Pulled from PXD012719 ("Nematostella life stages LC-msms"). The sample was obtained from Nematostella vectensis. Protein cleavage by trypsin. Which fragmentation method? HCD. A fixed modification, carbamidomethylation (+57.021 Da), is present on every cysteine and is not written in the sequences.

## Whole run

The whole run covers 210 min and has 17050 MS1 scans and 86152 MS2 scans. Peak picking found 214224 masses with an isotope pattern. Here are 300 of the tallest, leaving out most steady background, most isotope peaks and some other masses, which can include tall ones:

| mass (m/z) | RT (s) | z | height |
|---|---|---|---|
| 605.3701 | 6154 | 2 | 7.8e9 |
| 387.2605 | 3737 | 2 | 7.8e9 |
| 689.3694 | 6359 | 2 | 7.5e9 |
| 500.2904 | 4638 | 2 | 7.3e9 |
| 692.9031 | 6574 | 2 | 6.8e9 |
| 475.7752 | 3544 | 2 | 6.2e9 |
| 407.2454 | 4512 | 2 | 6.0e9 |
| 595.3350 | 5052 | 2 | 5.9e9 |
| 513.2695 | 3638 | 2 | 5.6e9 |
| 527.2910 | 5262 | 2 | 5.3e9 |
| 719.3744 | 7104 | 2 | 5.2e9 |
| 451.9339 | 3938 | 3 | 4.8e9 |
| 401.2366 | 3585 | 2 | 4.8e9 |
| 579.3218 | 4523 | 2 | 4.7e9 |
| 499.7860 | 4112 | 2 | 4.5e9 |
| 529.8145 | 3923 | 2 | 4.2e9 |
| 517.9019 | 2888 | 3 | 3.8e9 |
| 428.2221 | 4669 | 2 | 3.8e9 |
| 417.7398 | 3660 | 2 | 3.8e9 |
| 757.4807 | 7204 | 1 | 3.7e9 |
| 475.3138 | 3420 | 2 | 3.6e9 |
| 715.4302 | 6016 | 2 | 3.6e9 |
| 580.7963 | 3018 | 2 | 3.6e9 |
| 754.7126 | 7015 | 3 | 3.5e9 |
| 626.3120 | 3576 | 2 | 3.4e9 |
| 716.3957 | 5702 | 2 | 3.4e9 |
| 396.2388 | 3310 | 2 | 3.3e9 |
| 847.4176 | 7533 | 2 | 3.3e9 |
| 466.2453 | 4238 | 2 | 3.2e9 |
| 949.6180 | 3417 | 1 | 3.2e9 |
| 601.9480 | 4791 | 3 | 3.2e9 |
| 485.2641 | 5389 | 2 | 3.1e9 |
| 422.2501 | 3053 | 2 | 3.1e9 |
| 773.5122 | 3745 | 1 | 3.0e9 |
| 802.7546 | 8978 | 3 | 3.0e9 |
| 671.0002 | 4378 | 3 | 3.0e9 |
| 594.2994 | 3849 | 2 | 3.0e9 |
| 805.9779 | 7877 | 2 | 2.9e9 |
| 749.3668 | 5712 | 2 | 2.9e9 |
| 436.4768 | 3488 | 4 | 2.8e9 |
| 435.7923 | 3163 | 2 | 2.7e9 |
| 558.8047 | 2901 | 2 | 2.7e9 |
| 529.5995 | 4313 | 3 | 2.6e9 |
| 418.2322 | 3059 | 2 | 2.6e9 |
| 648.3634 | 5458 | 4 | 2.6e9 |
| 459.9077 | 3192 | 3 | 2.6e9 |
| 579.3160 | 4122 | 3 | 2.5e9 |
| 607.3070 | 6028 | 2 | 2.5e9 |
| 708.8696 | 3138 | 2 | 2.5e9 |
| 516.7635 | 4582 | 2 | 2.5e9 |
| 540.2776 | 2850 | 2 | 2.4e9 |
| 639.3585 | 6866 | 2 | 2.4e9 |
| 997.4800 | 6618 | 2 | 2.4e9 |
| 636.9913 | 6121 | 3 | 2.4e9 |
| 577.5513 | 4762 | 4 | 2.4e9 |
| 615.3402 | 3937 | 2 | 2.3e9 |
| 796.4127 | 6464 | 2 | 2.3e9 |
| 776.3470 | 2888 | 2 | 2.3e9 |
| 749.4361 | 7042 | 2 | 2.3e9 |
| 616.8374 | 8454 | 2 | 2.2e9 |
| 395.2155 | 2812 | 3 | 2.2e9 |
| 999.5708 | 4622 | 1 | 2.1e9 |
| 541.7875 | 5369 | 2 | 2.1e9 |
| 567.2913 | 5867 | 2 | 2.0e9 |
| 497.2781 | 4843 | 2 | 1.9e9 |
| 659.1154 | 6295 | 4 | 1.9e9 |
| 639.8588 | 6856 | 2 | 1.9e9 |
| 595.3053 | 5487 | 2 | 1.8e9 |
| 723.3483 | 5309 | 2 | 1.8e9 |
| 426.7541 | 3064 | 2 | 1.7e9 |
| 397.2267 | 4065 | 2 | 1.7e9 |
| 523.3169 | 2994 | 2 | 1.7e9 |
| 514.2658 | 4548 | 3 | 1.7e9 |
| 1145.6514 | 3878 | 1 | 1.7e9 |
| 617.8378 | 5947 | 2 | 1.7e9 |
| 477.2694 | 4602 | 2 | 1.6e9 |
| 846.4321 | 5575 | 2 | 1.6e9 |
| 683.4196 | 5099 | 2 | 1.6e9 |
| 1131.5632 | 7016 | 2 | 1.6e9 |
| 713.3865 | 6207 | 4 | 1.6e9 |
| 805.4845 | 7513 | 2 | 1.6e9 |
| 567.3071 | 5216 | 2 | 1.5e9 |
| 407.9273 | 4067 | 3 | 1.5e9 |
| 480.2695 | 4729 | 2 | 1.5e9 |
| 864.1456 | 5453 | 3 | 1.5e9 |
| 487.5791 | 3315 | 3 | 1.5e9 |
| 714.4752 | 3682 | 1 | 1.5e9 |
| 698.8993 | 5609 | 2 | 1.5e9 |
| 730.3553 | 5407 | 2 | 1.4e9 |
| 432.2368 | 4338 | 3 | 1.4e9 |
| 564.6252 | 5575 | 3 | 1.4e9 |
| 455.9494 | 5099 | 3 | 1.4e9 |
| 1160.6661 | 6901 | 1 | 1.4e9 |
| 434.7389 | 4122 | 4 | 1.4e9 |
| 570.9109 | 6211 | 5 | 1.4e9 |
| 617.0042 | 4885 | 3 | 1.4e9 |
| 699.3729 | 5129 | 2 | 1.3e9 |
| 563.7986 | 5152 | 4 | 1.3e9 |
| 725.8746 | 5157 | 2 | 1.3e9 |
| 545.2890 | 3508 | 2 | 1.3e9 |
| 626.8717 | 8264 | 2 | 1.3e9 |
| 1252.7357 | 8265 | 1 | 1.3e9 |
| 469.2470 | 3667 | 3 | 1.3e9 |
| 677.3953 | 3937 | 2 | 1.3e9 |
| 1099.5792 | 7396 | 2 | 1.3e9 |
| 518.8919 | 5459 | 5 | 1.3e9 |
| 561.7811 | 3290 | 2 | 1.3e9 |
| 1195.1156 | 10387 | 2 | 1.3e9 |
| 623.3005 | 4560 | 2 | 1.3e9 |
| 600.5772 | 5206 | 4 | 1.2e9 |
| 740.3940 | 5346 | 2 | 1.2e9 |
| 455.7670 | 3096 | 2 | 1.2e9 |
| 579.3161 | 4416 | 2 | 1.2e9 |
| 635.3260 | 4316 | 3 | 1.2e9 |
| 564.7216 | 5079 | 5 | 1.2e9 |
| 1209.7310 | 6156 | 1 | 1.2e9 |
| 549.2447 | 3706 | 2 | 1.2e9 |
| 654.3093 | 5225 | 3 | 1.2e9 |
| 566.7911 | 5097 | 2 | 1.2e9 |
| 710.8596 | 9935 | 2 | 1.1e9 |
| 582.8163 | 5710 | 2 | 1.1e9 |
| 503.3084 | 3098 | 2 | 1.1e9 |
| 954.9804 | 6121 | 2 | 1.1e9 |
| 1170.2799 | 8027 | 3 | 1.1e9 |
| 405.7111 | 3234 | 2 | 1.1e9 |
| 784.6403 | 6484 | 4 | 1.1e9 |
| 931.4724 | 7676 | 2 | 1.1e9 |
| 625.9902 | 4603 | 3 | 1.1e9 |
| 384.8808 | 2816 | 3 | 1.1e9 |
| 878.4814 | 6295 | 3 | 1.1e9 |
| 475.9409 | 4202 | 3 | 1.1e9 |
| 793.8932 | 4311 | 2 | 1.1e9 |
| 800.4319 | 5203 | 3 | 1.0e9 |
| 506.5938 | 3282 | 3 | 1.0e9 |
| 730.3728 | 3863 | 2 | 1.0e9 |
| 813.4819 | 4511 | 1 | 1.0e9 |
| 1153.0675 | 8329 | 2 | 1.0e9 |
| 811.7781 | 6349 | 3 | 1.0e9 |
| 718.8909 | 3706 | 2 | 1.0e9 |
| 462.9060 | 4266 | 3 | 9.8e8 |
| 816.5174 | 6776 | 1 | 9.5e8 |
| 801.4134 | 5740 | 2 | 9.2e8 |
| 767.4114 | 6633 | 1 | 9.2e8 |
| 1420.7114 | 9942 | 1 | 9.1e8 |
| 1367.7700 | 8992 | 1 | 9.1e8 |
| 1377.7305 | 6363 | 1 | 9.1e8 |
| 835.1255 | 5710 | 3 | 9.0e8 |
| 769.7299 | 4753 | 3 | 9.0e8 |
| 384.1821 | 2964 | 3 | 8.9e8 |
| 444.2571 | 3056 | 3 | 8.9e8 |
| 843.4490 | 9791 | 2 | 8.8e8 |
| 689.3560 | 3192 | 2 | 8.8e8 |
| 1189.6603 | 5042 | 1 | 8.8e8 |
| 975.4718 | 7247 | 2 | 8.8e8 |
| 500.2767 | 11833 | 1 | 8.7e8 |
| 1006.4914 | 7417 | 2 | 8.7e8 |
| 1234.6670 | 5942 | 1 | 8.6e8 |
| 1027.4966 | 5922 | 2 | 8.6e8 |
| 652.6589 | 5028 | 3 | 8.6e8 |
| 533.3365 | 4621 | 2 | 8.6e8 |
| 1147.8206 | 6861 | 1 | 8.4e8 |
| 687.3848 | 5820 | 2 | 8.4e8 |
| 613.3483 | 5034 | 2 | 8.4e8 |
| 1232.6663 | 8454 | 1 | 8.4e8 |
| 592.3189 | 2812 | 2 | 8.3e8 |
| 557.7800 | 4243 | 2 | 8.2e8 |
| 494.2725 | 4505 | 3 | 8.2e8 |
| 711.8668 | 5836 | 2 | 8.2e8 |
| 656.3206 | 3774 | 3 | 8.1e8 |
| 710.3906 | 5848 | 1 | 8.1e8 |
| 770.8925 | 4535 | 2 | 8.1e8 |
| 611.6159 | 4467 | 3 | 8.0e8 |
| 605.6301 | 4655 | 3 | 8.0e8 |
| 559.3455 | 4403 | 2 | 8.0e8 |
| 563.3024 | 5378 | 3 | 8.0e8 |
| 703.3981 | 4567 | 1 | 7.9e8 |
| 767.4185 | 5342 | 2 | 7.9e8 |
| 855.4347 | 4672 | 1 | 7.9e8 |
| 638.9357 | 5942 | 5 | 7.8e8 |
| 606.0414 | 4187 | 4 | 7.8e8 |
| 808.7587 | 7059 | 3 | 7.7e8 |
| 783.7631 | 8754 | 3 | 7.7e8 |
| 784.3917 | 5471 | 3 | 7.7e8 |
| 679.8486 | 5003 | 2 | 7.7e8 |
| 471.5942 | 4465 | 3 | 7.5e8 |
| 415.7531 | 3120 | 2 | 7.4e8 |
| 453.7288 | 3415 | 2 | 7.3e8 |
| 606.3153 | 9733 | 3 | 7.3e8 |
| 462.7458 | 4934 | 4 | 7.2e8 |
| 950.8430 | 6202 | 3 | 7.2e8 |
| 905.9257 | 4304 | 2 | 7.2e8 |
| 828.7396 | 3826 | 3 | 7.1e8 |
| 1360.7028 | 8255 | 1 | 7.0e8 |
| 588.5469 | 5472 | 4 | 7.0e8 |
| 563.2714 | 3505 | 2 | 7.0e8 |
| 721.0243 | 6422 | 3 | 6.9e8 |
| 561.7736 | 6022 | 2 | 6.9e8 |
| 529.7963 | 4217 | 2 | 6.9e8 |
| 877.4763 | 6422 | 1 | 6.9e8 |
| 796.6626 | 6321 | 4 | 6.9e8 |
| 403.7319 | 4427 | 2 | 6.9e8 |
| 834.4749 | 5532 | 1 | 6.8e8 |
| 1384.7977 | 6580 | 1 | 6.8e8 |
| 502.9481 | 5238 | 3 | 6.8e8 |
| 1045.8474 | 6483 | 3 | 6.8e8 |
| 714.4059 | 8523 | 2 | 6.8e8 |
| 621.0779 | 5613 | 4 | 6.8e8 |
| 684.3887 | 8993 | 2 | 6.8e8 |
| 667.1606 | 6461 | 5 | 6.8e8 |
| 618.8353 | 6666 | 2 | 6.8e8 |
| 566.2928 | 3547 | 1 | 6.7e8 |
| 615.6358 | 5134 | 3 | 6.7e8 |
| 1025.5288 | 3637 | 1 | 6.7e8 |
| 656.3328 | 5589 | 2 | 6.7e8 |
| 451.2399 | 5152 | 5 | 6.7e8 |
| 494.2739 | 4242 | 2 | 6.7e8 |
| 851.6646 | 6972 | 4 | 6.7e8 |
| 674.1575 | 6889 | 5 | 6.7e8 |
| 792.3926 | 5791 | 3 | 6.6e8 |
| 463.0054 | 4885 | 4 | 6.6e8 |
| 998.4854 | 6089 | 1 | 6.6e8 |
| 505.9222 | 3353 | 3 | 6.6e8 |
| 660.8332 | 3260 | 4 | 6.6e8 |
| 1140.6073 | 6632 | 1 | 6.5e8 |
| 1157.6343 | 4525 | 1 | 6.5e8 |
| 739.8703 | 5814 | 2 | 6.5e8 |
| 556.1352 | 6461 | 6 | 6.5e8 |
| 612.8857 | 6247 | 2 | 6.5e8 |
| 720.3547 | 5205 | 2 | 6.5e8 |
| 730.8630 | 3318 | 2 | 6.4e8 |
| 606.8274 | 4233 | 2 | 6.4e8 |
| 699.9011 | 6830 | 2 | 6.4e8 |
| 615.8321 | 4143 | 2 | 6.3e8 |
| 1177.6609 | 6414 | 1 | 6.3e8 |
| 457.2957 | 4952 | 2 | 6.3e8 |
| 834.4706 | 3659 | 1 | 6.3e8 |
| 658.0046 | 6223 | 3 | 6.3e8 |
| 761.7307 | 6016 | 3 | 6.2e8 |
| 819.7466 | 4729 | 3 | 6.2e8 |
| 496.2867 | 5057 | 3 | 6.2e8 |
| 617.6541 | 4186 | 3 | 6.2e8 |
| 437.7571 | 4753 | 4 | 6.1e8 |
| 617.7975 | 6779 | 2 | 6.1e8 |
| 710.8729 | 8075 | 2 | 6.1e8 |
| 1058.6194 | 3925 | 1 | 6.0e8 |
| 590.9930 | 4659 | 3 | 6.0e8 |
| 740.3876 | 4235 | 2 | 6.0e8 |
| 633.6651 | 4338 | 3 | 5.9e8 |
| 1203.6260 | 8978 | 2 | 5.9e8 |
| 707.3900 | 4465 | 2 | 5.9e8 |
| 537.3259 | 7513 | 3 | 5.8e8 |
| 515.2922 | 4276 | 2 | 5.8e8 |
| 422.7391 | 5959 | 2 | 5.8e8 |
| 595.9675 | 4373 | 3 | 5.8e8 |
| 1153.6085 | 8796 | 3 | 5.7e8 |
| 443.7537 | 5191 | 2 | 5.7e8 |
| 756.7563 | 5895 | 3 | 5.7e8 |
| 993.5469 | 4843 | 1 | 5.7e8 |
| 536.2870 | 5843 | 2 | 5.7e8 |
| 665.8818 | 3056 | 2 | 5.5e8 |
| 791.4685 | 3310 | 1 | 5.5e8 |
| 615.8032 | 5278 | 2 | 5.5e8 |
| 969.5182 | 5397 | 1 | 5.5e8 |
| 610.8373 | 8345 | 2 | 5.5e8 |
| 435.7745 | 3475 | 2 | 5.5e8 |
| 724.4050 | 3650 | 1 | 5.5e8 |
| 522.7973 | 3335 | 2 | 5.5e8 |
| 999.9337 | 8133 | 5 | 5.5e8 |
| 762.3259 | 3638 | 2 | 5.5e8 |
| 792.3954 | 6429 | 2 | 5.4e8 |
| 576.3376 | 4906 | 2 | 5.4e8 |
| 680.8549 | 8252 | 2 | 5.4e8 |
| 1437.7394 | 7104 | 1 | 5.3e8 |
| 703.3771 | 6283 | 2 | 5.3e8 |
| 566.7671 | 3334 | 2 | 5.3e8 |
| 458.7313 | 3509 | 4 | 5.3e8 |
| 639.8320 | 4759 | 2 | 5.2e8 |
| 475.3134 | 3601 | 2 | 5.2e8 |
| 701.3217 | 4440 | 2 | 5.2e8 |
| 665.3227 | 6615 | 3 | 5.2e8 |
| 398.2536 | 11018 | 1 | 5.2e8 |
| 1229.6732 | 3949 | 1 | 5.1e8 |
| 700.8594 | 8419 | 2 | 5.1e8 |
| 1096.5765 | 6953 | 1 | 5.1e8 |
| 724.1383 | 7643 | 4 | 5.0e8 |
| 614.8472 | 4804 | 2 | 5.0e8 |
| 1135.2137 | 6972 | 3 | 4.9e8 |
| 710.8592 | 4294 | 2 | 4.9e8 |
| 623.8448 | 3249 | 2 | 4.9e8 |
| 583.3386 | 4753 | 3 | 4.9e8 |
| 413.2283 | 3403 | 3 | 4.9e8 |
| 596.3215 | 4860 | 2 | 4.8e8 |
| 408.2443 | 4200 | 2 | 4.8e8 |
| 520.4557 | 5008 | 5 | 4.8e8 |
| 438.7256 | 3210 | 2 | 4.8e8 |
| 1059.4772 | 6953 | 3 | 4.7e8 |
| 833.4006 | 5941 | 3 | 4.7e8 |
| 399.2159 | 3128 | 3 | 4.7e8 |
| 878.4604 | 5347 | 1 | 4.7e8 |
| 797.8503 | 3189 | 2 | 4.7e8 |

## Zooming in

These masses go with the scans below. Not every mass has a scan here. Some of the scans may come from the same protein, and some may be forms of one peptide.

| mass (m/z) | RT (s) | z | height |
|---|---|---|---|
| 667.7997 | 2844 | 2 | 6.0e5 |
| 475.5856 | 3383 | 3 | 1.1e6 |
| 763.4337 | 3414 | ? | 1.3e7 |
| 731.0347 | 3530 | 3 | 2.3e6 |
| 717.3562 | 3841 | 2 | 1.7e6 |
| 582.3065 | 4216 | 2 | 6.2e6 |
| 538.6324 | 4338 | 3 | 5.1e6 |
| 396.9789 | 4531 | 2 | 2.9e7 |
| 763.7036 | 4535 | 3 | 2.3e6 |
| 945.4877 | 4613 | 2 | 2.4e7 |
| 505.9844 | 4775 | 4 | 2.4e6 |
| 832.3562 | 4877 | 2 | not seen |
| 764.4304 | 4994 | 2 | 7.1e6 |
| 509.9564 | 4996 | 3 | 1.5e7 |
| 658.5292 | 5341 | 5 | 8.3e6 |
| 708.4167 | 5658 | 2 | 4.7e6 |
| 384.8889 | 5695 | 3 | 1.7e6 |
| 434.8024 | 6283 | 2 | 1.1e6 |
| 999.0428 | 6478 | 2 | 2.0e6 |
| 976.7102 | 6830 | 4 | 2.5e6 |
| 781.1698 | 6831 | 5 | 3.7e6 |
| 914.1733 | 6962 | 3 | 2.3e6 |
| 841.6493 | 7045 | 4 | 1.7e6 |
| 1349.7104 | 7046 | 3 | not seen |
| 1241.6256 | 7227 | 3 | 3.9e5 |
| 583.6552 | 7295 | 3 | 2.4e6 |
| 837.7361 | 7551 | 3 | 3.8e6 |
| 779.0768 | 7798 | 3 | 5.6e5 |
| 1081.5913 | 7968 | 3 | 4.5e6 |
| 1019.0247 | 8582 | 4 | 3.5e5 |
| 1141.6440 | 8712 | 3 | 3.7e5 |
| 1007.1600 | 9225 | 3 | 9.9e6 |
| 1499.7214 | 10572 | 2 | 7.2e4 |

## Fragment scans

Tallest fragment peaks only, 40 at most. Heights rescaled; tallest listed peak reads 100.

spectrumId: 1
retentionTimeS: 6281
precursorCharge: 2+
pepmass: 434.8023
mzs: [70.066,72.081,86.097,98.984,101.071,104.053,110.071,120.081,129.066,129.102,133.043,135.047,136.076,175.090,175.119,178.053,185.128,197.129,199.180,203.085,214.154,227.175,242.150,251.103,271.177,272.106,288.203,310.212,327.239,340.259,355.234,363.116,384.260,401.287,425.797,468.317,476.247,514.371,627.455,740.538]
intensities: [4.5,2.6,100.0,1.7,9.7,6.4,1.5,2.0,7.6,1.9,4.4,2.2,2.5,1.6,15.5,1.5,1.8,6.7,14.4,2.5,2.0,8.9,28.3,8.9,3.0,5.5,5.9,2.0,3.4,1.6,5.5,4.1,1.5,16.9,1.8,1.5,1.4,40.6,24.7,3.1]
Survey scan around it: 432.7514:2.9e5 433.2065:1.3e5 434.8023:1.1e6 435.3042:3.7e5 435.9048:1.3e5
What each peak is:
86.10: imm L/I
101.07: a2
129.07: b2
175.12: y1
185.13: AL internal
199.18: LL-CO internal
214.15: a3
227.18: LL internal
242.15: b3
271.18: y2-NH3
288.20: y2
327.24: a4
340.26: LLL internal
355.23: b4
384.26: y3-NH3
401.29: y3
425.80: parent-H2O++
468.32: b5
514.37: y4
627.46: y5
740.54: y6
Rank 1: GALLLLLR
Assignment confidence: near certain, 99%
From: Nucleotide exchange factor SIL1 (NEMVEDRAFT_v1g22912, A7S7K2)

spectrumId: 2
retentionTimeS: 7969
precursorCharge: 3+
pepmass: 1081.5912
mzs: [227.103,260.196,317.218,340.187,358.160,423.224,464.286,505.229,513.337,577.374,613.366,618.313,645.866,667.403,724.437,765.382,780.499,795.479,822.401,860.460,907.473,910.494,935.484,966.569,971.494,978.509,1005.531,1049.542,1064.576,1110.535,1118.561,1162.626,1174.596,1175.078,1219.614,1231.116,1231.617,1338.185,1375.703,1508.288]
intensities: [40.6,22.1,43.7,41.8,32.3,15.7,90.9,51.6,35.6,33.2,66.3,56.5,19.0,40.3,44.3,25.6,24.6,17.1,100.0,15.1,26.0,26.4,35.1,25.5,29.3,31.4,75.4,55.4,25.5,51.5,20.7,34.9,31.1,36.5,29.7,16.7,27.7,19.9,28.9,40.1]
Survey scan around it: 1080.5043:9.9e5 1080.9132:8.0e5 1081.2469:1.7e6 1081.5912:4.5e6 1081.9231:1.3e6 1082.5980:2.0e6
What each peak is:
260.20: y2
340.19: LPE internal
358.16: DEL internal
513.34: y5
645.87: y12++
667.40: b6
907.47: y8
978.51: y9
1049.54: y10
1110.54: y20++
1162.63: y11
1174.60: y21++
1231.12: y22++
1231.62: y22++ iso1
1338.19: y24++
Rank 1: LLPEITLLKPCEDELADKLAACFSPGVIK as its M+2 isotope
Assignment confidence: very likely, 90%
From: DNA-directed RNA polymerases I and III subunit RPAC1 (NEMVEDRAFT_v1g122262, A7SL38)

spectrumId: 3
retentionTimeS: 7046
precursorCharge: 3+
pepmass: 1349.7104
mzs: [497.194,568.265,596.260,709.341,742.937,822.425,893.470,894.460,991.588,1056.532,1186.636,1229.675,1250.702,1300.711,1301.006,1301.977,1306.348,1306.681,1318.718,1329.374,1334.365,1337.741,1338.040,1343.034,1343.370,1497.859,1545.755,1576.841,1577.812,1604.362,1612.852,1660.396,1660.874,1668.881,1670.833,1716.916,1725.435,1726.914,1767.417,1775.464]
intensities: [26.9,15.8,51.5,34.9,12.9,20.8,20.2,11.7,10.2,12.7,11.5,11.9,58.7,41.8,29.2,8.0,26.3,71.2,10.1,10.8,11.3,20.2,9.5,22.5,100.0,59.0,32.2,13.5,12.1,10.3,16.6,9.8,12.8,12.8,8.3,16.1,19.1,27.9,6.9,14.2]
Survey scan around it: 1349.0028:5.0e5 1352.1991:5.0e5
What each peak is: none made
Rank 1: not identified

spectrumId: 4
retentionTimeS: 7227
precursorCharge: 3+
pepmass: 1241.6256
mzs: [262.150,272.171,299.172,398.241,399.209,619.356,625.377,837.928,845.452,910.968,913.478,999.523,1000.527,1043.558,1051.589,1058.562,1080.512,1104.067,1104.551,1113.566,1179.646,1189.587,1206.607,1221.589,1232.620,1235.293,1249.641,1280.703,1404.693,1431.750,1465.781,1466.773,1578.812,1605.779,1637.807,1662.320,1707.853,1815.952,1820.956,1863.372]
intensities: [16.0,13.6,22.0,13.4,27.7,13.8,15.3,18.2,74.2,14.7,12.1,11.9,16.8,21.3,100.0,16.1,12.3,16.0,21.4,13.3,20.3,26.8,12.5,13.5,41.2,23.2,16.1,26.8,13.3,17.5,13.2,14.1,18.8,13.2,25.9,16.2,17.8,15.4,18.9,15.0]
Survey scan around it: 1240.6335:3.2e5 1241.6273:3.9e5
What each peak is:
262.15: y2
299.17: b4
398.24: b5
399.21: y3
625.38: y5
913.48: b9
1051.59: y9
1179.65: y10
1235.29: parent-NH3+++
1280.70: y11
1404.69: y26++
1466.77: y13
1605.78: y29++
1662.32: y30++
Rank 1: VAAGVLCELAQDKEGAEAIEAEN(+0.98)ATQPLTDLLHSR as its M+2 isotope
Assignment confidence: long shot, 30%
Competing matches: VAAGVLCELAQ(+0.98)DKEGAEAIEAENATQPLTDLLHSR as its M+2 isotope (long shot, 30%); VAAGVLCELAQDKEGAEAIEAENATQPLTDLLHSR as its M+3 isotope (long shot, 25%)
From: Armadillo segment polarity protein (NEMVEDRAFT_v1g121800, A7SKL9)

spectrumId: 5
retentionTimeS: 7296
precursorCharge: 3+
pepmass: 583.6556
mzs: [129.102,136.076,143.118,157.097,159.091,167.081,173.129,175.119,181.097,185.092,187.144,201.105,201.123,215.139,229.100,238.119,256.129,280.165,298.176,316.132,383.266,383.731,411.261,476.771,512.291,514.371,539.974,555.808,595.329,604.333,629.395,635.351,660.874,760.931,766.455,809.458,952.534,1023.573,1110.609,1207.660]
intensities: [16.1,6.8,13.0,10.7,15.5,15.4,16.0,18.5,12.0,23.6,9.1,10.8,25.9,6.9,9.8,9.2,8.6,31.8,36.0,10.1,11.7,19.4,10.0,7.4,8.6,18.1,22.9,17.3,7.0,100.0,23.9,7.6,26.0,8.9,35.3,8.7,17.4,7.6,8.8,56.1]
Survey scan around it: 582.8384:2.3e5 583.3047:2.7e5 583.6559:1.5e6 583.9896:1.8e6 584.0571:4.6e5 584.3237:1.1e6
What each peak is:
157.10: PS-CO internal
159.09: imm W
167.08: PS-H2O internal
173.13: SL-CO internal
175.12: y1
185.09: PS internal
201.11: a2
201.12: SL internal
229.10: b2
238.12: PSA-H2O internal
256.13: PSA internal
280.17: PSL-H2O internal
298.18: PSL internal
316.13: b3
383.73: y6++
411.26: PSLL internal
476.77: y7++
512.29: y8++
514.37: y4
539.97: y14+++
555.81: y9++
595.33: y10-H2O++
604.33: y10++
629.40: y5
660.87: y11++
760.93: y13++
766.46: y6
809.46: y14++
952.53: y7
1023.57: y8
1110.61: y9
1207.66: y10
Rank 1: MPSLLPSAWHDLLIR
Assignment confidence: near certain, 99%
From: Sphingomyelin phosphodiesterase (NEMVEDRAFT_v1g40552, A7SYL6)

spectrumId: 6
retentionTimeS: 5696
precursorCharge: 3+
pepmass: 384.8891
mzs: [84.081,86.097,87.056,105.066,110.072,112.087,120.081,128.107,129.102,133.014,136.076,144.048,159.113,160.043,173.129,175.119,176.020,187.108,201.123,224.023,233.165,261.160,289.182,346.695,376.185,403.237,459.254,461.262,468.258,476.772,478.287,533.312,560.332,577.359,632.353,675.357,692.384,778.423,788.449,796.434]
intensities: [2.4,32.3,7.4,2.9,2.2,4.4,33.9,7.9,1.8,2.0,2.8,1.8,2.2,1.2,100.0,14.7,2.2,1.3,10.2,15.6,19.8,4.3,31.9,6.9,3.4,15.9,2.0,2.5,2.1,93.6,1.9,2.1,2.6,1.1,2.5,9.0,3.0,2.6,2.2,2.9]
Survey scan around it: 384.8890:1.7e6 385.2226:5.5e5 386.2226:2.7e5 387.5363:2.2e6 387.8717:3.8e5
What each peak is:
86.10: imm L/I
112.09: imm R-NH3
120.08: imm F
173.13: a2
175.12: y1
201.12: b2
233.17: IF-CO internal
261.16: IF internal
289.18: y4++
346.70: y5++
376.19: FLD internal
403.24: y6++
461.26: y3-NH3
468.26: y7-NH3++
476.77: y7++
478.29: y3
533.31: y8++
560.33: y4-NH3
577.36: y4
675.36: y5-NH3
692.38: y5
788.45: y6-NH3
Rank 1: SIFLDVFRR
Assignment confidence: near certain, 99%
From: Uncharacterized protein (NEMVEDRAFT_v1g248025, A7SXZ3)

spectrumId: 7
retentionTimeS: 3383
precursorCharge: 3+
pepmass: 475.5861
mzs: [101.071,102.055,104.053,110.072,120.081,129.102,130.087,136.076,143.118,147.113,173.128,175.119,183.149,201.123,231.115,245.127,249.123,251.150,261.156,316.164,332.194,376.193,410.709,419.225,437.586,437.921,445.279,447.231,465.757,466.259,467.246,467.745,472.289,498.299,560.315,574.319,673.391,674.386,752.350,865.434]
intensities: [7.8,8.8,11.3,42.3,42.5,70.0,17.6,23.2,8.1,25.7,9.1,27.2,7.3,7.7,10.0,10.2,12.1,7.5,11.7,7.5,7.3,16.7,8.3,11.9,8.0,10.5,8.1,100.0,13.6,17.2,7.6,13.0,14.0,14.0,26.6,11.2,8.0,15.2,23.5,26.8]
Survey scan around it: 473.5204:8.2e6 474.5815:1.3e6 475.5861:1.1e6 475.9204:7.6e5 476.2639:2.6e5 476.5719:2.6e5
What each peak is:
101.07: a2
104.05: imm M
110.07: imm H
175.12: y1
245.13: y2-NH3
251.15: IH internal
376.19: y3
447.23: y4
560.32: y5
574.32: y11-H2O++
752.35: b8
865.43: b9
Rank 1: AGMIHAGNLIANSR
Assignment confidence: very likely, 90%
From: Inositol 2-dehydrogenase (NEMVEDRAFT_v1g188927, A7SEM3)

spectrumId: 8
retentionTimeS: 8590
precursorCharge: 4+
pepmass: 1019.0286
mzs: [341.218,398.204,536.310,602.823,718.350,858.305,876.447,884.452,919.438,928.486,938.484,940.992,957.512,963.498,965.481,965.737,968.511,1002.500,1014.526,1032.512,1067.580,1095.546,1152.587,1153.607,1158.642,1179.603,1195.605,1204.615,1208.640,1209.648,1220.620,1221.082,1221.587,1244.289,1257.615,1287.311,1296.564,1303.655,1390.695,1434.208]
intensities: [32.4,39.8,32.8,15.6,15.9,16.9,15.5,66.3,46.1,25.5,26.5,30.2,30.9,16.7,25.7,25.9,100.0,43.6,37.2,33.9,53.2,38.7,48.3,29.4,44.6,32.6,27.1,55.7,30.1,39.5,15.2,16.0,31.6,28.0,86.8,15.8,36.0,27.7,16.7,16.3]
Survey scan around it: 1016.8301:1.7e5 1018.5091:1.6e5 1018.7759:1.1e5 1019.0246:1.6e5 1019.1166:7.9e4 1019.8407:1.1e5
What each peak is:
341.22: b3
398.20: PGDK internal
536.31: y4
602.82: y10++
884.45: b16++
938.48: y25+++
940.99: b17++
963.50: y17++
968.51: y8
1032.51: b9
1067.58: y9
1095.55: y19++
1204.62: y10
1208.64: y21++
1257.62: b11
1303.66: b24++
Rank 1: IVQFSDGREPQPGDKIIYTAGAFDLFHVGFLDFLEK as its M+3 isotope
Assignment confidence: very likely, 90%
From: ethanolamine-phosphate cytidylyltransferase (NEMVEDRAFT_v1g175500, A7SY83)

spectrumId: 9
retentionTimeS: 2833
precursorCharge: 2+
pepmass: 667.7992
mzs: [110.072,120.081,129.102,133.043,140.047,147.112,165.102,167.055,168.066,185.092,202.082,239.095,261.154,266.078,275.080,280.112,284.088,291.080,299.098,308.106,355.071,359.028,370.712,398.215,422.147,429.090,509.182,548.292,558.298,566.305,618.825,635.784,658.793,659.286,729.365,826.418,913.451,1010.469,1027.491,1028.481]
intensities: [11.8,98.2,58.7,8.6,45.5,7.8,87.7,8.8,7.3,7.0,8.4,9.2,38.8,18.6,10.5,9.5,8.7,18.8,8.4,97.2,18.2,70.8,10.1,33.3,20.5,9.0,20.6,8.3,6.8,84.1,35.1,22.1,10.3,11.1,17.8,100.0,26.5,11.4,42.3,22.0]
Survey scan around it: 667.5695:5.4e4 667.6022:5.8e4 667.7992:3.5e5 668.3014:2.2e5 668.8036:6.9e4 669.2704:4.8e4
What each peak is:
110.07: imm H
120.08: imm F
129.10: y1-H2O
133.04: imm C(cam)
147.11: y1
185.09: SP internal
202.08: NS internal
261.15: y3
275.08: CN internal
280.11: a2
308.11: b2
398.22: y4
422.15: b3
509.18: b4
566.31: y6
658.79: parent-H2O++
659.29: parent-NH3++
729.37: y7
826.42: y8
913.45: y9
1010.47: y10-NH3
1027.49: y10
Rank 1: FCNSPYPAHGGK
Assignment confidence: near certain, 99%
From: Uncharacterized protein (NEMVEDRAFT_v1g127215, A7SQ95)

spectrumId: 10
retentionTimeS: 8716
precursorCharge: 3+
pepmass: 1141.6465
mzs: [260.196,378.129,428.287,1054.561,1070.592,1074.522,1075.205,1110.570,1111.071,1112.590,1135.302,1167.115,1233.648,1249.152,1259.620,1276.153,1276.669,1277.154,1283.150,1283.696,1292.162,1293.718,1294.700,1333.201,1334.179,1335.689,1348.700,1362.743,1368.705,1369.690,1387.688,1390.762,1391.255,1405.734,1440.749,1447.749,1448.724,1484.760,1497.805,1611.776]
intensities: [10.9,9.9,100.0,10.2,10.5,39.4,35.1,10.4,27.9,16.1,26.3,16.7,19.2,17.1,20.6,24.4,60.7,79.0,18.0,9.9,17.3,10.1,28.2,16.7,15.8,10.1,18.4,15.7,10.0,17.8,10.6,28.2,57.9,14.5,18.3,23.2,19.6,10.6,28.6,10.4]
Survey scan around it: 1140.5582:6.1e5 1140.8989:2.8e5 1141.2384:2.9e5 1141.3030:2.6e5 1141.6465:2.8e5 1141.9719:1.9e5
What each peak is:
260.20: y2
428.29: y4
1110.57: b20++
1111.07: b20++ iso1
1135.30: parent-NH3+++
1167.12: b21++
1283.15: b23-H2O++
1292.16: b23++
1293.72: y23++
1348.70: b24++
1390.76: y25++
1391.26: y25++ iso1
1440.75: b26++
1448.72: b13
Rank 1: VLSDLLGHENQEIRPYINGALYSLLALPAIK as its M+2 isotope
Assignment confidence: very likely, 90%
From: LisH domain-containing protein ARMC9 (NEMVEDRAFT_v1g101157, A7S1S2)

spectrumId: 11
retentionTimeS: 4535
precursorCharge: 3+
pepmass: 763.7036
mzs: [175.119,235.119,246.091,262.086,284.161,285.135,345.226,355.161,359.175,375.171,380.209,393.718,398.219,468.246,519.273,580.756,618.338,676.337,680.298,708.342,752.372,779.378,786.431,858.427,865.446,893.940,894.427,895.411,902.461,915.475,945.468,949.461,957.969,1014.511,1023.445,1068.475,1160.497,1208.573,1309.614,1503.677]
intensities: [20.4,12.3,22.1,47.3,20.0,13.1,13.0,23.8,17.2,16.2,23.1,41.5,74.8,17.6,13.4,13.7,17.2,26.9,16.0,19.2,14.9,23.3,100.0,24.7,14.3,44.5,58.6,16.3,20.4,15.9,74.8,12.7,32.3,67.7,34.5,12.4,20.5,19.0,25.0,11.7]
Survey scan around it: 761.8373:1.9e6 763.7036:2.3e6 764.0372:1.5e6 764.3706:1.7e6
What each peak is:
175.12: y1
262.09: b2
375.17: b3
393.72: y7++
519.27: y4
580.76: b10++
618.34: y5
786.43: y7
858.43: y15++
893.94: y16++
915.48: y8
949.46: y17-NH3++
957.97: y17++
1014.51: y18++
1160.50: b10
1503.68: b13
Rank 1: TCLQAGDREEITEPAVCALR
Assignment confidence: near certain, 99%
From: Armadillo segment polarity protein (NEMVEDRAFT_v1g121800, A7SKL9)

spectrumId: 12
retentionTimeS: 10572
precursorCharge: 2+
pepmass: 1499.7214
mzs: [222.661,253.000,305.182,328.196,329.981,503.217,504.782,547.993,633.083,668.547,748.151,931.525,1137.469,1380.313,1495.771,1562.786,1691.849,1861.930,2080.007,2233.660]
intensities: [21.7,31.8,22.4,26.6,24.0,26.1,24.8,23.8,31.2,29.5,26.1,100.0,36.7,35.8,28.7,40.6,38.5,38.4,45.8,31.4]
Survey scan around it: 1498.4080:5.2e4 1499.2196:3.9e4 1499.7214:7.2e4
What each peak is:
305.18: y3
503.22: PFEE internal
931.53: y9
1562.79: y15
1691.85: y16
1861.93: y18
2080.01: y20
Rank 1: EMGPFEEVFAGLEEMNSAVSNALIQSAK
Assignment confidence: toss-up, 60%
From: Uncharacterized protein (NEMVEDRAFT_v1g248025, A7SXZ3), if the peptide is right

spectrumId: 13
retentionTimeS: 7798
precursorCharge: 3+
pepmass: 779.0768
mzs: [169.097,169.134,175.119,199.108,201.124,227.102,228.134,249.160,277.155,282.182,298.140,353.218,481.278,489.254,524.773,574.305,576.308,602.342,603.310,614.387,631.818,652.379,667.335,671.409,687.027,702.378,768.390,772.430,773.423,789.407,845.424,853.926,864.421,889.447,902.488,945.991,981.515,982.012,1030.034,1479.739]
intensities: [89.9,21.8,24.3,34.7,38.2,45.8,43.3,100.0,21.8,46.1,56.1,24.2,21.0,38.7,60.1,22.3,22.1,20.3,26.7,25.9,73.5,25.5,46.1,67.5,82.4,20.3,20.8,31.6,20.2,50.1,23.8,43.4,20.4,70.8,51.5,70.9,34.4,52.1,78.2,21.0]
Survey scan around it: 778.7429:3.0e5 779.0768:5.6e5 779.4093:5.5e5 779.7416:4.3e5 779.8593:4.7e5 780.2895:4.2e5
What each peak is:
249.16: a2
277.16: b2
282.18: LPA internal
353.22: PALA internal
481.28: PALAQ internal
576.31: y9++
631.82: y10-H2O++
667.34: y11-H2O++
687.03: y18+++
845.42: y14-NH3++
853.93: y14++
889.45: y15++
945.99: y16++
981.52: y17++
982.01: y17++ iso1
1030.03: y18++
1479.74: y12
Rank 1: YLPALAQVQAELMDRFNVEK
Assignment confidence: very likely, 90%
From: Elongation factor G, mitochondrial (v1g236547, A7RR04)
Probably co-isolated: CHRPLAEIAVDAVLSVADLER [z=3] - y1 175.12, y5 603.31, y6 702.38, y7 789.41, b7 864.42, y8 902.49

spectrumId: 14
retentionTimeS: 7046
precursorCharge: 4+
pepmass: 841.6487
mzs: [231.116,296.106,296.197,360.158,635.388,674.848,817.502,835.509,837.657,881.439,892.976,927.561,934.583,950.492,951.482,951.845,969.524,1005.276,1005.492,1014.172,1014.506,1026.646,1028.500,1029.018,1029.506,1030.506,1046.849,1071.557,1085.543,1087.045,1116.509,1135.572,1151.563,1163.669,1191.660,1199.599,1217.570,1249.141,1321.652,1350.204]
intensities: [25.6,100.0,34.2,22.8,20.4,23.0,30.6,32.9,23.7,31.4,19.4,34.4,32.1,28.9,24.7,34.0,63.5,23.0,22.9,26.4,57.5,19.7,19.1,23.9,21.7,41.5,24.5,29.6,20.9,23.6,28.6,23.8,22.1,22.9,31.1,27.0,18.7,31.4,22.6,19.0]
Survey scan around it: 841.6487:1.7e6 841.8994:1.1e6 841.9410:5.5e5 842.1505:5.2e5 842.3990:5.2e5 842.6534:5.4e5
What each peak is:
296.11: a2
927.56: y9
1014.17: y26+++
1014.51: y26+++ iso1
1026.65: y10
1163.67: y11
Rank 1: CYGDNITYTDWQKDNYYHVINQLVGGVK
Assignment confidence: toss-up, 60%
From: Creatinase (NEMVEDRAFT_v1g166808, A7S5W0), if the peptide is right

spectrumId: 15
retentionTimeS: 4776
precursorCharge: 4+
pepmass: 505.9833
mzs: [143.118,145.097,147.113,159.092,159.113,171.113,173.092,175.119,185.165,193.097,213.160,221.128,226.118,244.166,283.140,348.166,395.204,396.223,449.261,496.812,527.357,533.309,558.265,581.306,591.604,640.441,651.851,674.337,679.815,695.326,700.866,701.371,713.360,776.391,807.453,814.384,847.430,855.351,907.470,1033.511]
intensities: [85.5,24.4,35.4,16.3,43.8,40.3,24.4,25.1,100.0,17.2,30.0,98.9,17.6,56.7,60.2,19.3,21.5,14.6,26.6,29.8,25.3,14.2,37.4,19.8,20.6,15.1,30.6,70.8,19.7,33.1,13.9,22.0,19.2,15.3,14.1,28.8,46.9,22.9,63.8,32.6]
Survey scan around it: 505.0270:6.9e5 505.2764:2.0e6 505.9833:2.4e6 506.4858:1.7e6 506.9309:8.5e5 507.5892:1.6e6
What each peak is:
175.12: y1
221.13: a2
348.17: y5++
395.20: y3
558.27: y4
591.60: y15+++
679.82: y11++
695.33: y5
855.35: y6
Rank 1: TFGYGHSFGVLCHYYGR
Assignment confidence: very likely, 90%
From: Creatinase (NEMVEDRAFT_v1g166808, A7S5W0)

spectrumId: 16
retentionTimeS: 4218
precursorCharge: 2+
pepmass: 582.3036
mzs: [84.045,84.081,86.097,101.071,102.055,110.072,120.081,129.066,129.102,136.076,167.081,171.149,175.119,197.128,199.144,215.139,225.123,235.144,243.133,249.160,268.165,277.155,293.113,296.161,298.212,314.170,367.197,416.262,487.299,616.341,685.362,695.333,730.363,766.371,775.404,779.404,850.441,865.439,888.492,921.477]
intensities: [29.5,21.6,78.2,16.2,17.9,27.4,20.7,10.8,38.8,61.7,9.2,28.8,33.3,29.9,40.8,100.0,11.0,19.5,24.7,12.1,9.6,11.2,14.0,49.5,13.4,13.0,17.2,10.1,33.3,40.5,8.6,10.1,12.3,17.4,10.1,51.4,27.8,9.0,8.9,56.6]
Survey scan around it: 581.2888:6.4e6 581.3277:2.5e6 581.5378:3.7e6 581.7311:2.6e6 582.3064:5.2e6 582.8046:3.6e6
What each peak is:
84.05: imm E-H2O
86.10: imm L/I
101.07: imm Q
102.06: a1
136.08: imm Y
175.12: y1
215.14: a2
225.12: b2-H2O
243.13: b2
293.11: YE internal
296.16: b3-H2O
314.17: b3
367.20: b4-H2O
416.26: y3
487.30: y4
616.34: y5
779.40: y6
850.44: y7
921.48: y8
Rank 1: EIAAYEALQR
Assignment confidence: near certain, 99%
From: ethanolamine-phosphate cytidylyltransferase (NEMVEDRAFT_v1g175500, A7SY83)

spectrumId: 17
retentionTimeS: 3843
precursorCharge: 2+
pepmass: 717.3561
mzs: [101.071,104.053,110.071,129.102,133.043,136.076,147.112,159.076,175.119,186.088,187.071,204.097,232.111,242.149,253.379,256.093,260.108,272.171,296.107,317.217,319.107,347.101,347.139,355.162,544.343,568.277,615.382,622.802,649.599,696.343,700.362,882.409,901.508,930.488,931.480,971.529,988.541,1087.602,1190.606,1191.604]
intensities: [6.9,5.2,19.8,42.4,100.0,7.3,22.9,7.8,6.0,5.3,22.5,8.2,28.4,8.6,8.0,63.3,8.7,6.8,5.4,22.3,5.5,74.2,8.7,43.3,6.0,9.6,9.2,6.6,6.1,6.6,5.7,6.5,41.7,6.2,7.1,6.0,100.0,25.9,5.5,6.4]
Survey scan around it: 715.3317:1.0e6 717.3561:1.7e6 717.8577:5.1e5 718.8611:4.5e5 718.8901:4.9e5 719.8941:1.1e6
What each peak is:
101.07: imm Q
129.10: y1-H2O
133.04: imm C(cam)
147.11: y1
159.08: a2
186.09: GQ internal
187.07: b2
232.11: CV-CO internal
260.11: CV internal
317.22: y3
319.11: a3
347.10: b3
347.14: CVS internal
544.34: y5
615.38: y6
901.51: y9
988.54: y10
1087.60: y11
Rank 1: DACVSGQTANIGLK
Assignment confidence: near certain, 99%
From: Ras-related protein Rab-36 (NEMVEDRAFT_v1g96019, A7RWL5)

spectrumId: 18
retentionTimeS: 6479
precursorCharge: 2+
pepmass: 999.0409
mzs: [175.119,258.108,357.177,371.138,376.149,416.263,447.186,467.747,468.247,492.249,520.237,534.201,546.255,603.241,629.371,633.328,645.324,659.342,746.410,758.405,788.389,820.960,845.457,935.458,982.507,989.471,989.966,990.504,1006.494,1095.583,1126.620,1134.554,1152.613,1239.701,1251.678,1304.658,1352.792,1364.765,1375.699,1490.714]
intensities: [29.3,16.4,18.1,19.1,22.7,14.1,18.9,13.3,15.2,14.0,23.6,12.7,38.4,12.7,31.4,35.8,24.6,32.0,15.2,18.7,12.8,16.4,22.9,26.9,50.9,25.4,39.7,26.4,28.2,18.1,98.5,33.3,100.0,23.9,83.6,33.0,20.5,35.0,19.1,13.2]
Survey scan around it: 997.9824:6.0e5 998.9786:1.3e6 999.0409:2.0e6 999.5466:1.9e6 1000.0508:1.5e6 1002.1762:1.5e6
What each peak is:
175.12: y1
357.18: b4
492.25: a5
520.24: b5
629.37: y5
633.33: b6
746.41: b7
820.96: y14++
845.46: y7
982.51: y8
1095.58: y9
1152.61: y10
1251.68: y11
1364.77: y12
Rank 1: ALGDYLIVGLHTDQIVNR
Assignment confidence: near certain, 99%
From: ethanolamine-phosphate cytidylyltransferase (NEMVEDRAFT_v1g175500, A7SY83)

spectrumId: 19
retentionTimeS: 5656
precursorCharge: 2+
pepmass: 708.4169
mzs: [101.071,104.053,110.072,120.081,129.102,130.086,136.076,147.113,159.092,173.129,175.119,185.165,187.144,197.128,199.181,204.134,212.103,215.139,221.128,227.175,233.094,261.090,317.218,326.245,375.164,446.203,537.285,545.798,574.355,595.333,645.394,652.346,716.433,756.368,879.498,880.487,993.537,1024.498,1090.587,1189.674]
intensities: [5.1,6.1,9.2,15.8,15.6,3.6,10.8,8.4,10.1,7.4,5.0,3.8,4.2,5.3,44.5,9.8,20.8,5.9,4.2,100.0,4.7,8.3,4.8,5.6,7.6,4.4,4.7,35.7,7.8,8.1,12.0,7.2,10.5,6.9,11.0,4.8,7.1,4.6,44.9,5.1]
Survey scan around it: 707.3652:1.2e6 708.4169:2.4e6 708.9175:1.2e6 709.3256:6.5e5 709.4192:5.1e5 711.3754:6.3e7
What each peak is:
129.10: y1-H2O
130.09: y1-NH3
136.08: imm Y
147.11: y1
197.13: VP internal
199.18: a2
204.13: y2
212.10: PN internal
227.18: b2
317.22: y3
326.25: b3
375.16: PNY internal
446.20: PNYA internal
537.29: y11-NH3++
545.80: y11++
574.36: y6
595.33: y12++
645.39: y7
716.43: y8
879.50: y9
993.54: y10
1090.59: y11
Rank 1: ILVPNYAAGSIIGK
Assignment confidence: near certain, 99%
From: K Homology domain-containing protein (NEMVEDRAFT_v1g190891, A7SKT2)

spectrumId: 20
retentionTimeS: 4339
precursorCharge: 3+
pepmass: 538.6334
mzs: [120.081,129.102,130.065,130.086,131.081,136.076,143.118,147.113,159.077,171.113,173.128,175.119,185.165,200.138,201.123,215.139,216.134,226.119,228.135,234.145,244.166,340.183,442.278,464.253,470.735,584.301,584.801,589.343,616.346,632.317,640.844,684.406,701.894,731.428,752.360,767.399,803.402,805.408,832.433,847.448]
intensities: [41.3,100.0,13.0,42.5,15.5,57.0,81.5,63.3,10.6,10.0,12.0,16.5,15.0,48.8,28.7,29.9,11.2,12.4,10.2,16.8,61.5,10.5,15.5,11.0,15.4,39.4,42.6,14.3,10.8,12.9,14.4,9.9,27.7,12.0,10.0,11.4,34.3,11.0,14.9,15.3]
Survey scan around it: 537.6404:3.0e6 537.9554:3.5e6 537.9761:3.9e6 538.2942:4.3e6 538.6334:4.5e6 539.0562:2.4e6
What each peak is:
120.08: b2-NH3++
129.10: y1-H2O
130.09: y1-NH3
147.11: y1
215.14: y4-NH3++
216.13: y2-H2O
234.15: y2
470.74: b8++
584.30: b10++
584.80: b10++ iso1
640.84: b11++
803.40: b7
Rank 1: RVGVEFDHLNLVSK as its M+1 isotope
Assignment confidence: very likely, 90%
From: Creatinase (NEMVEDRAFT_v1g166808, A7S5W0)

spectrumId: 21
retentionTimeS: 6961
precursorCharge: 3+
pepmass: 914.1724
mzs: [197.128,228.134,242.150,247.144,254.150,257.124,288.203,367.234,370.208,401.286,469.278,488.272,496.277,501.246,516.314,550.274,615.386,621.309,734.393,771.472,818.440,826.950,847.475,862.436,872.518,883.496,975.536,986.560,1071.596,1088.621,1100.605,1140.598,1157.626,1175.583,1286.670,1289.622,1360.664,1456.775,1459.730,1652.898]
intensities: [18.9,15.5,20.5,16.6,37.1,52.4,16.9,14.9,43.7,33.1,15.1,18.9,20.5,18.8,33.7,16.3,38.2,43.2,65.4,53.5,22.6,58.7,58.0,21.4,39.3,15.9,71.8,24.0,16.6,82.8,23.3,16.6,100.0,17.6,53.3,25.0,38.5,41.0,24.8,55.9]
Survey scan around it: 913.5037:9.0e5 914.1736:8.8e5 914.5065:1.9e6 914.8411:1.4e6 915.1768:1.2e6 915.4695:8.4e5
What each peak is:
197.13: PV internal
228.13: b2
242.15: LQ internal
254.15: PVG internal
257.12: NAA internal
288.20: y2
367.23: LPVG internal
370.21: NAAL internal
401.29: y3
488.27: b9++
496.28: PVGLE internal
516.31: y4
550.27: b5
615.39: y5
621.31: b6
734.39: b7
771.47: y7
818.44: y16-NH3++
826.95: y16++
847.48: b8
872.52: y8
883.50: y17++
975.54: b9
986.56: y9
1071.60: b10-NH3
1088.62: b10
1100.61: y10
1140.60: y11-NH3
1157.63: y11
1286.67: y12
1456.78: y14
1652.90: y16
Rank 1: LNHNAALLQLPVGLEGNNTGVVDIIR
Assignment confidence: near certain, 99%
From: Elongation factor G, mitochondrial (v1g236547, A7RR04)

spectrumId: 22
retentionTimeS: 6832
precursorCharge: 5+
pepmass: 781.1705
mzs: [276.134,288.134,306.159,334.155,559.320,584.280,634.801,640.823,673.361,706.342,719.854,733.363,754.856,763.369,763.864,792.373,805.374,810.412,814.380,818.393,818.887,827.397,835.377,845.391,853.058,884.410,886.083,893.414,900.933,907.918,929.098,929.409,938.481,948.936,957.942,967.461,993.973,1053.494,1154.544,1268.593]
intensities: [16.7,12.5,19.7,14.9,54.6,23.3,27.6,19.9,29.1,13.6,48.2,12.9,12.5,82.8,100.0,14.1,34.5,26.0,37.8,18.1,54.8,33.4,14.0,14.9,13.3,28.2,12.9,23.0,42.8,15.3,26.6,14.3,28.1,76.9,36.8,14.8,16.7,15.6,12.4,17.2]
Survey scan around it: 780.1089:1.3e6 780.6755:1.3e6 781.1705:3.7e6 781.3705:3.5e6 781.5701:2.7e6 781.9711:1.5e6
What each peak is:
276.13: FQ internal
288.13: TW internal
306.16: WF-CO internal
334.16: WF internal
559.32: y5
584.28: b10++
634.80: y12++
640.82: b11++
673.36: y6
706.34: b12++
719.85: y14++
733.36: b6
754.86: b13-H2O++
763.37: y15++
763.86: b13++
792.37: y21+++
805.37: b14-H2O++
810.41: y7
814.38: b14++
818.39: y16-H2O++
818.89: y16-NH3++
827.40: y16++
900.93: y17++
938.48: y9
948.94: b16-H2O++
957.94: b16++
967.46: b8
993.97: y18++
1053.49: y10
1154.54: y11
1268.59: y12
Rank 1: DIANRYPHAELMDTWTWFQSGINTDGAHNPVTSR as its M+1 isotope
Assignment confidence: near certain, 99%
From: Creatinase (NEMVEDRAFT_v1g166808, A7S5W0)

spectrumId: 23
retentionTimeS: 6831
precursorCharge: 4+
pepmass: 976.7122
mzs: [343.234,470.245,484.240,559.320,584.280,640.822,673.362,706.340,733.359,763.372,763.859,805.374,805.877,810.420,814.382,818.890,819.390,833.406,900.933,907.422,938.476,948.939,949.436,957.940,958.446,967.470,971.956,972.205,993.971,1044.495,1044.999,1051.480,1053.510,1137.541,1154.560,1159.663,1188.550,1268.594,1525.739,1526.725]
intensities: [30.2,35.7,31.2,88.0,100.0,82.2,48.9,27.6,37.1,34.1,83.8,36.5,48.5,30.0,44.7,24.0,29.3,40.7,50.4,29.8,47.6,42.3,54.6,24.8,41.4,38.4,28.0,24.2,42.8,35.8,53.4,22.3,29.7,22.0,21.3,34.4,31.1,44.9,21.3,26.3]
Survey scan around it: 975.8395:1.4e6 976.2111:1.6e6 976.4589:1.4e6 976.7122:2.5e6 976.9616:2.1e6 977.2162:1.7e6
What each peak is:
484.24: b8++
559.32: y5
584.28: b10++
640.82: b11++
673.36: y6
706.34: b12++
733.36: b6
763.37: y15++
763.86: b13++
805.37: b14-H2O++
805.88: b14-NH3++
810.42: y7
814.38: b14++
818.89: y16-NH3++
819.39: y16-NH3++ iso1
900.93: y17++
907.42: b15++
938.48: y9
948.94: b16-H2O++
949.44: b16-NH3++
957.94: b16++
958.45: b16++ iso1
967.47: b8
993.97: y18++
1044.50: y19++
1045.00: y19++ iso1
1053.51: y10
1137.54: y20++
1154.56: y11
1188.55: b19++
1268.59: y12
1525.74: y15
1526.73: b13
Rank 1: DIANRYPHAELMDTWTWFQSGINTDGAHNPVTSR as its M+3 isotope
Assignment confidence: near certain, 99%
From: Creatinase (NEMVEDRAFT_v1g166808, A7S5W0)

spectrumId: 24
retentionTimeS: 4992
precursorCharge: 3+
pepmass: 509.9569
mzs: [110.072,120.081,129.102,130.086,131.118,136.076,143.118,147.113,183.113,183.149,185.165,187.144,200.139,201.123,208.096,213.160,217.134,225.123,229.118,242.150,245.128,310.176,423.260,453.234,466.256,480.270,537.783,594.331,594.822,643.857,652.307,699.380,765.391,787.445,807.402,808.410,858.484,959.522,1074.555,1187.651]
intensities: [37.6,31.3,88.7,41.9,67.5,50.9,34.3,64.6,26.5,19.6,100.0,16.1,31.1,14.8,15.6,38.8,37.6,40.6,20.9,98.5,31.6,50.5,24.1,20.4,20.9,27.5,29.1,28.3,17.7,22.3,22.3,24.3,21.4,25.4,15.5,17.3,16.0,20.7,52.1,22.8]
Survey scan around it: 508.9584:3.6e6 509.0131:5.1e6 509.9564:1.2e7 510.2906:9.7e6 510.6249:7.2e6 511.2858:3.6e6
What each peak is:
110.07: imm H
129.10: y1-H2O
130.09: y1-NH3
136.08: imm Y
147.11: y1
185.17: VL-CO internal
201.12: LD-CO internal
213.16: VL internal
225.12: b2-NH3
229.12: LD internal
242.15: b2
310.18: y2
423.26: y3
480.27: y8++
537.78: y9++
594.33: y10++
643.86: y11++
699.38: y12-NH3++
787.45: y6
858.48: y7
959.52: y8
1074.56: y9
1187.65: y10
Rank 1: IQVLDTANHILYK
Assignment confidence: near certain, 99%
From: GOLD domain-containing protein (NEMVEDRAFT_v1g242897, A7S4Z4)

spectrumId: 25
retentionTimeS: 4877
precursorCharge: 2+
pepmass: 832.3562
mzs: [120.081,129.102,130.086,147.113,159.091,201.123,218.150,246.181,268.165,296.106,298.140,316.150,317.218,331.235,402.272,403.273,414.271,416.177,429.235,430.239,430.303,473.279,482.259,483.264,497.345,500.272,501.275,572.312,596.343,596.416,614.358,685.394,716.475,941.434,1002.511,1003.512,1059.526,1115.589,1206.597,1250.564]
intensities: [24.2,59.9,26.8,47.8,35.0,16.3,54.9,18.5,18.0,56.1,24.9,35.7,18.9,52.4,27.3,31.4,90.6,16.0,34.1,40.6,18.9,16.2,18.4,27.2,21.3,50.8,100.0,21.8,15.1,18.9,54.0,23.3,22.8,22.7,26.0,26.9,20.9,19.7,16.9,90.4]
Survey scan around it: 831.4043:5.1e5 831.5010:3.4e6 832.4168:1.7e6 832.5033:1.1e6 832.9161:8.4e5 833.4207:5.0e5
What each peak is:
129.10: y1-H2O
130.09: y1-NH3
147.11: y1
159.09: imm W
296.11: a2
941.43: y7
Rank 1: CYGDNITYTDWQK
Assignment confidence: toss-up, 60%
From: Creatinase (NEMVEDRAFT_v1g166808, A7S5W0), if the peptide is right

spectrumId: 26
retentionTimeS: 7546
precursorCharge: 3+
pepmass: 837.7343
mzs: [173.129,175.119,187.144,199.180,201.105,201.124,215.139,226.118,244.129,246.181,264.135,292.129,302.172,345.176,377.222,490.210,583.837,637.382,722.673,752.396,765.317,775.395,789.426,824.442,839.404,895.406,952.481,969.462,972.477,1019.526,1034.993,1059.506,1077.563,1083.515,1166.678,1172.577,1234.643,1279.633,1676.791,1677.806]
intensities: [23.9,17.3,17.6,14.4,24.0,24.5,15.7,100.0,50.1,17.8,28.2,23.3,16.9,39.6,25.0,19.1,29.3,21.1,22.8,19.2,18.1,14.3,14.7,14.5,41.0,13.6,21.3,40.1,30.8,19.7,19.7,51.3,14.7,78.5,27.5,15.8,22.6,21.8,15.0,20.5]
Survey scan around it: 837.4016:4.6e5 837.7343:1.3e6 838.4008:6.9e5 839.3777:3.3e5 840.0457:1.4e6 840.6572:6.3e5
What each peak is:
175.12: y1
752.40: y6
972.48: y8
1059.51: y9
1172.58: y10
Rank 1: KGDILNMN(+0.98)SFSMISGYYTALER
Assignment confidence: long shot, 30%
Competing matches: KGDILN(+0.98)MNSFSMISGYYTALER (long shot, 25%)
From: Creatinase (NEMVEDRAFT_v1g166808, A7S5W0), if the peptide is right

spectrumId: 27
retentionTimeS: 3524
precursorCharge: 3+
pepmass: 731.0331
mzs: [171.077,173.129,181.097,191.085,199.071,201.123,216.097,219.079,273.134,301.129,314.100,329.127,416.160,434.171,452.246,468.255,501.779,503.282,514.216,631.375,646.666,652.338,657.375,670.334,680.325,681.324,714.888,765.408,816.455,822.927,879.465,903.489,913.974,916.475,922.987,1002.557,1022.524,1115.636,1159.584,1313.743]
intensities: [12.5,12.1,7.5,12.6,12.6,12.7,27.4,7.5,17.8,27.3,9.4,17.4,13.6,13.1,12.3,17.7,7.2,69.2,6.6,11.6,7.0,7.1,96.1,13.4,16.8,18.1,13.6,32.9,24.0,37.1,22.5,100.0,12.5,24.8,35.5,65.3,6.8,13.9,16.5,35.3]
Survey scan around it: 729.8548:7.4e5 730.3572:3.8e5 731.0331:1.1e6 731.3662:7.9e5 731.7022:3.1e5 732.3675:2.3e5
What each peak is:
173.13: SL-CO internal
191.09: a2
201.12: SL internal
216.10: SQ internal
219.08: b2
329.13: b3-H2O
416.16: b4-H2O
434.17: b4
452.25: y9++
501.78: y10++
503.28: y5
631.38: y6
657.38: y13++
714.89: y14++
765.41: y15++
816.46: y8
822.93: y16++
879.47: y17++
903.49: y9
913.97: y18-H2O++
922.99: y18++
1002.56: y10
1115.64: y11
1313.74: y13
Rank 1: MSQSLDTDPTIVSGQKPGTTK
Assignment confidence: near certain, 99%
From: Ras-related protein Rab-3 (NEMVEDRAFT_v1g191466, A7SMW8)

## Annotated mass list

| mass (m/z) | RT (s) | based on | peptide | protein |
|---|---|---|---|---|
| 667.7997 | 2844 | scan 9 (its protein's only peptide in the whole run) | FCNSPYPAHGGK | Uncharacterized protein (A7SQ95) (rests on one peptide) |
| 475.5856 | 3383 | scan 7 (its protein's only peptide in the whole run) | AGMIHAGNLIANSR | Inositol 2-dehydrogenase (A7SEM3) (rests on one peptide) |
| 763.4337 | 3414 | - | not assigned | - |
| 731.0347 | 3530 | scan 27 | MSQSLDTDPTIVSGQKPGTTK | Ras-related protein Rab-3 (A7SMW8) |
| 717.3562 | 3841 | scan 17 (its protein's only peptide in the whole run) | DACVSGQTANIGLK | Ras-related protein Rab-36 (A7RWL5) (rests on one peptide) |
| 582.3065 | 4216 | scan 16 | EIAAYEALQR | ethanolamine-phosphate cytidylyltransferase (A7SY83) |
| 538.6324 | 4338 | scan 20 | RVGVEFDHLNLVSK as its M+1 isotope | Creatinase (A7S5W0) |
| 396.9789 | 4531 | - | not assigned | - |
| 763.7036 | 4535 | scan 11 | TCLQAGDREEITEPAVCALR | Armadillo segment polarity protein (A7SKL9) |
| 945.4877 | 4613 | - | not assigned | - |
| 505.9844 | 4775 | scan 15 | TFGYGHSFGVLCHYYGR | Creatinase (A7S5W0) |
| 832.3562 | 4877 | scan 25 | CYGDNITYTDWQK (uncertain) | Creatinase (A7S5W0), if the peptide is right |
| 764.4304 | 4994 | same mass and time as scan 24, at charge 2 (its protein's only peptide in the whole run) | IQVLDTANHILYK | GOLD domain-containing protein (A7S4Z4) (rests on one peptide) |
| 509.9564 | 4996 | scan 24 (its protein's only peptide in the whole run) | IQVLDTANHILYK | GOLD domain-containing protein (A7S4Z4) (rests on one peptide) |
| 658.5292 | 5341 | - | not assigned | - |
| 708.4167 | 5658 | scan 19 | ILVPNYAAGSIIGK | K Homology domain-containing protein (A7SKT2) |
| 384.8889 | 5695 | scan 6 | SIFLDVFRR | Uncharacterized protein (A7SXZ3) |
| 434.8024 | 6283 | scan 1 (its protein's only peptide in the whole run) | GALLLLLR | Nucleotide exchange factor SIL1 (A7S7K2) (rests on one peptide) |
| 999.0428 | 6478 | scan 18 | ALGDYLIVGLHTDQIVNR | ethanolamine-phosphate cytidylyltransferase (A7SY83) |
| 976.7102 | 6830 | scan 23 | DIANRYPHAELMDTWTWFQSGINTDGAHNPVTSR as its M+3 isotope | Creatinase (A7S5W0) |
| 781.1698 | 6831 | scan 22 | DIANRYPHAELMDTWTWFQSGINTDGAHNPVTSR as its M+1 isotope | Creatinase (A7S5W0) |
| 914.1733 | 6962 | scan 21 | LNHNAALLQLPVGLEGNNTGVVDIIR | v1g236547 |
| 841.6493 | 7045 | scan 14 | CYGDNITYTDWQKDNYYHVINQLVGGVK (uncertain) | Creatinase (A7S5W0), if the peptide is right |
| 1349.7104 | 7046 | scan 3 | not assigned | - |
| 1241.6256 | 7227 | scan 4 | VAAGVLCELAQDKEGAEAIEAEN(+0.98)ATQPLTDLLHSR as its M+2 isotope (uncertain) | Armadillo segment polarity protein (A7SKL9) |
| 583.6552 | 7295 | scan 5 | MPSLLPSAWHDLLIR | Sphingomyelin phosphodiesterase (A7SYL6) |
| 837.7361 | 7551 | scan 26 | KGDILNMN(+0.98)SFSMISGYYTALER (only a guess) | Creatinase (A7S5W0), if the peptide is right |
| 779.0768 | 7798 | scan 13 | YLPALAQVQAELMDRFNVEK | v1g236547 |
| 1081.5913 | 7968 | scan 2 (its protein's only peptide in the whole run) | LLPEITLLKPCEDELADKLAACFSPGVIK as its M+2 isotope | DNA-directed RNA polymerases I and III subunit RPAC1 (A7SL38) (rests on one peptide) |
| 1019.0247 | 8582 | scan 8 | IVQFSDGREPQPGDKIIYTAGAFDLFHVGFLDFLEK as its M+3 isotope | ethanolamine-phosphate cytidylyltransferase (A7SY83) |
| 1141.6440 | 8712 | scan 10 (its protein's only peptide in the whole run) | VLSDLLGHENQEIRPYINGALYSLLALPAIK as its M+2 isotope | LisH domain-containing protein ARMC9 (A7S1S2) (rests on one peptide) |
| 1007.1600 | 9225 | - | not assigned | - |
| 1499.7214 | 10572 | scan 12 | EMGPFEEVFAGLEEMNSAVSNALIQSAK (uncertain) | Uncharacterized protein (A7SXZ3), if the peptide is right |

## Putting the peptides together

- Scans 4 and 11: 2 peptides of Armadillo segment polarity protein (NEMVEDRAFT_v1g121800, A7SKL9). These scans cover residues 141-160 and 300-334 of its 442 residues.
- Scans 8, 16 and 18: 3 peptides of ethanolamine-phosphate cytidylyltransferase (NEMVEDRAFT_v1g175500, A7SY83). These scans cover residues 191-226, 229-246 and 356-365 of its 373 residues.
- Scans 13 and 21: 2 peptides of Elongation factor G, mitochondrial (v1g236547, A7RR04). These scans cover residues 188-213 and 710-729 of its 735 residues.
- Scans 15, 20, 22 and 23: 3 peptides of Creatinase (NEMVEDRAFT_v1g166808, A7S5W0). These scans cover residues 96-109, 181-214 and 296-312 of its 380 residues. Scans 14, 25 and 26 may belong here too.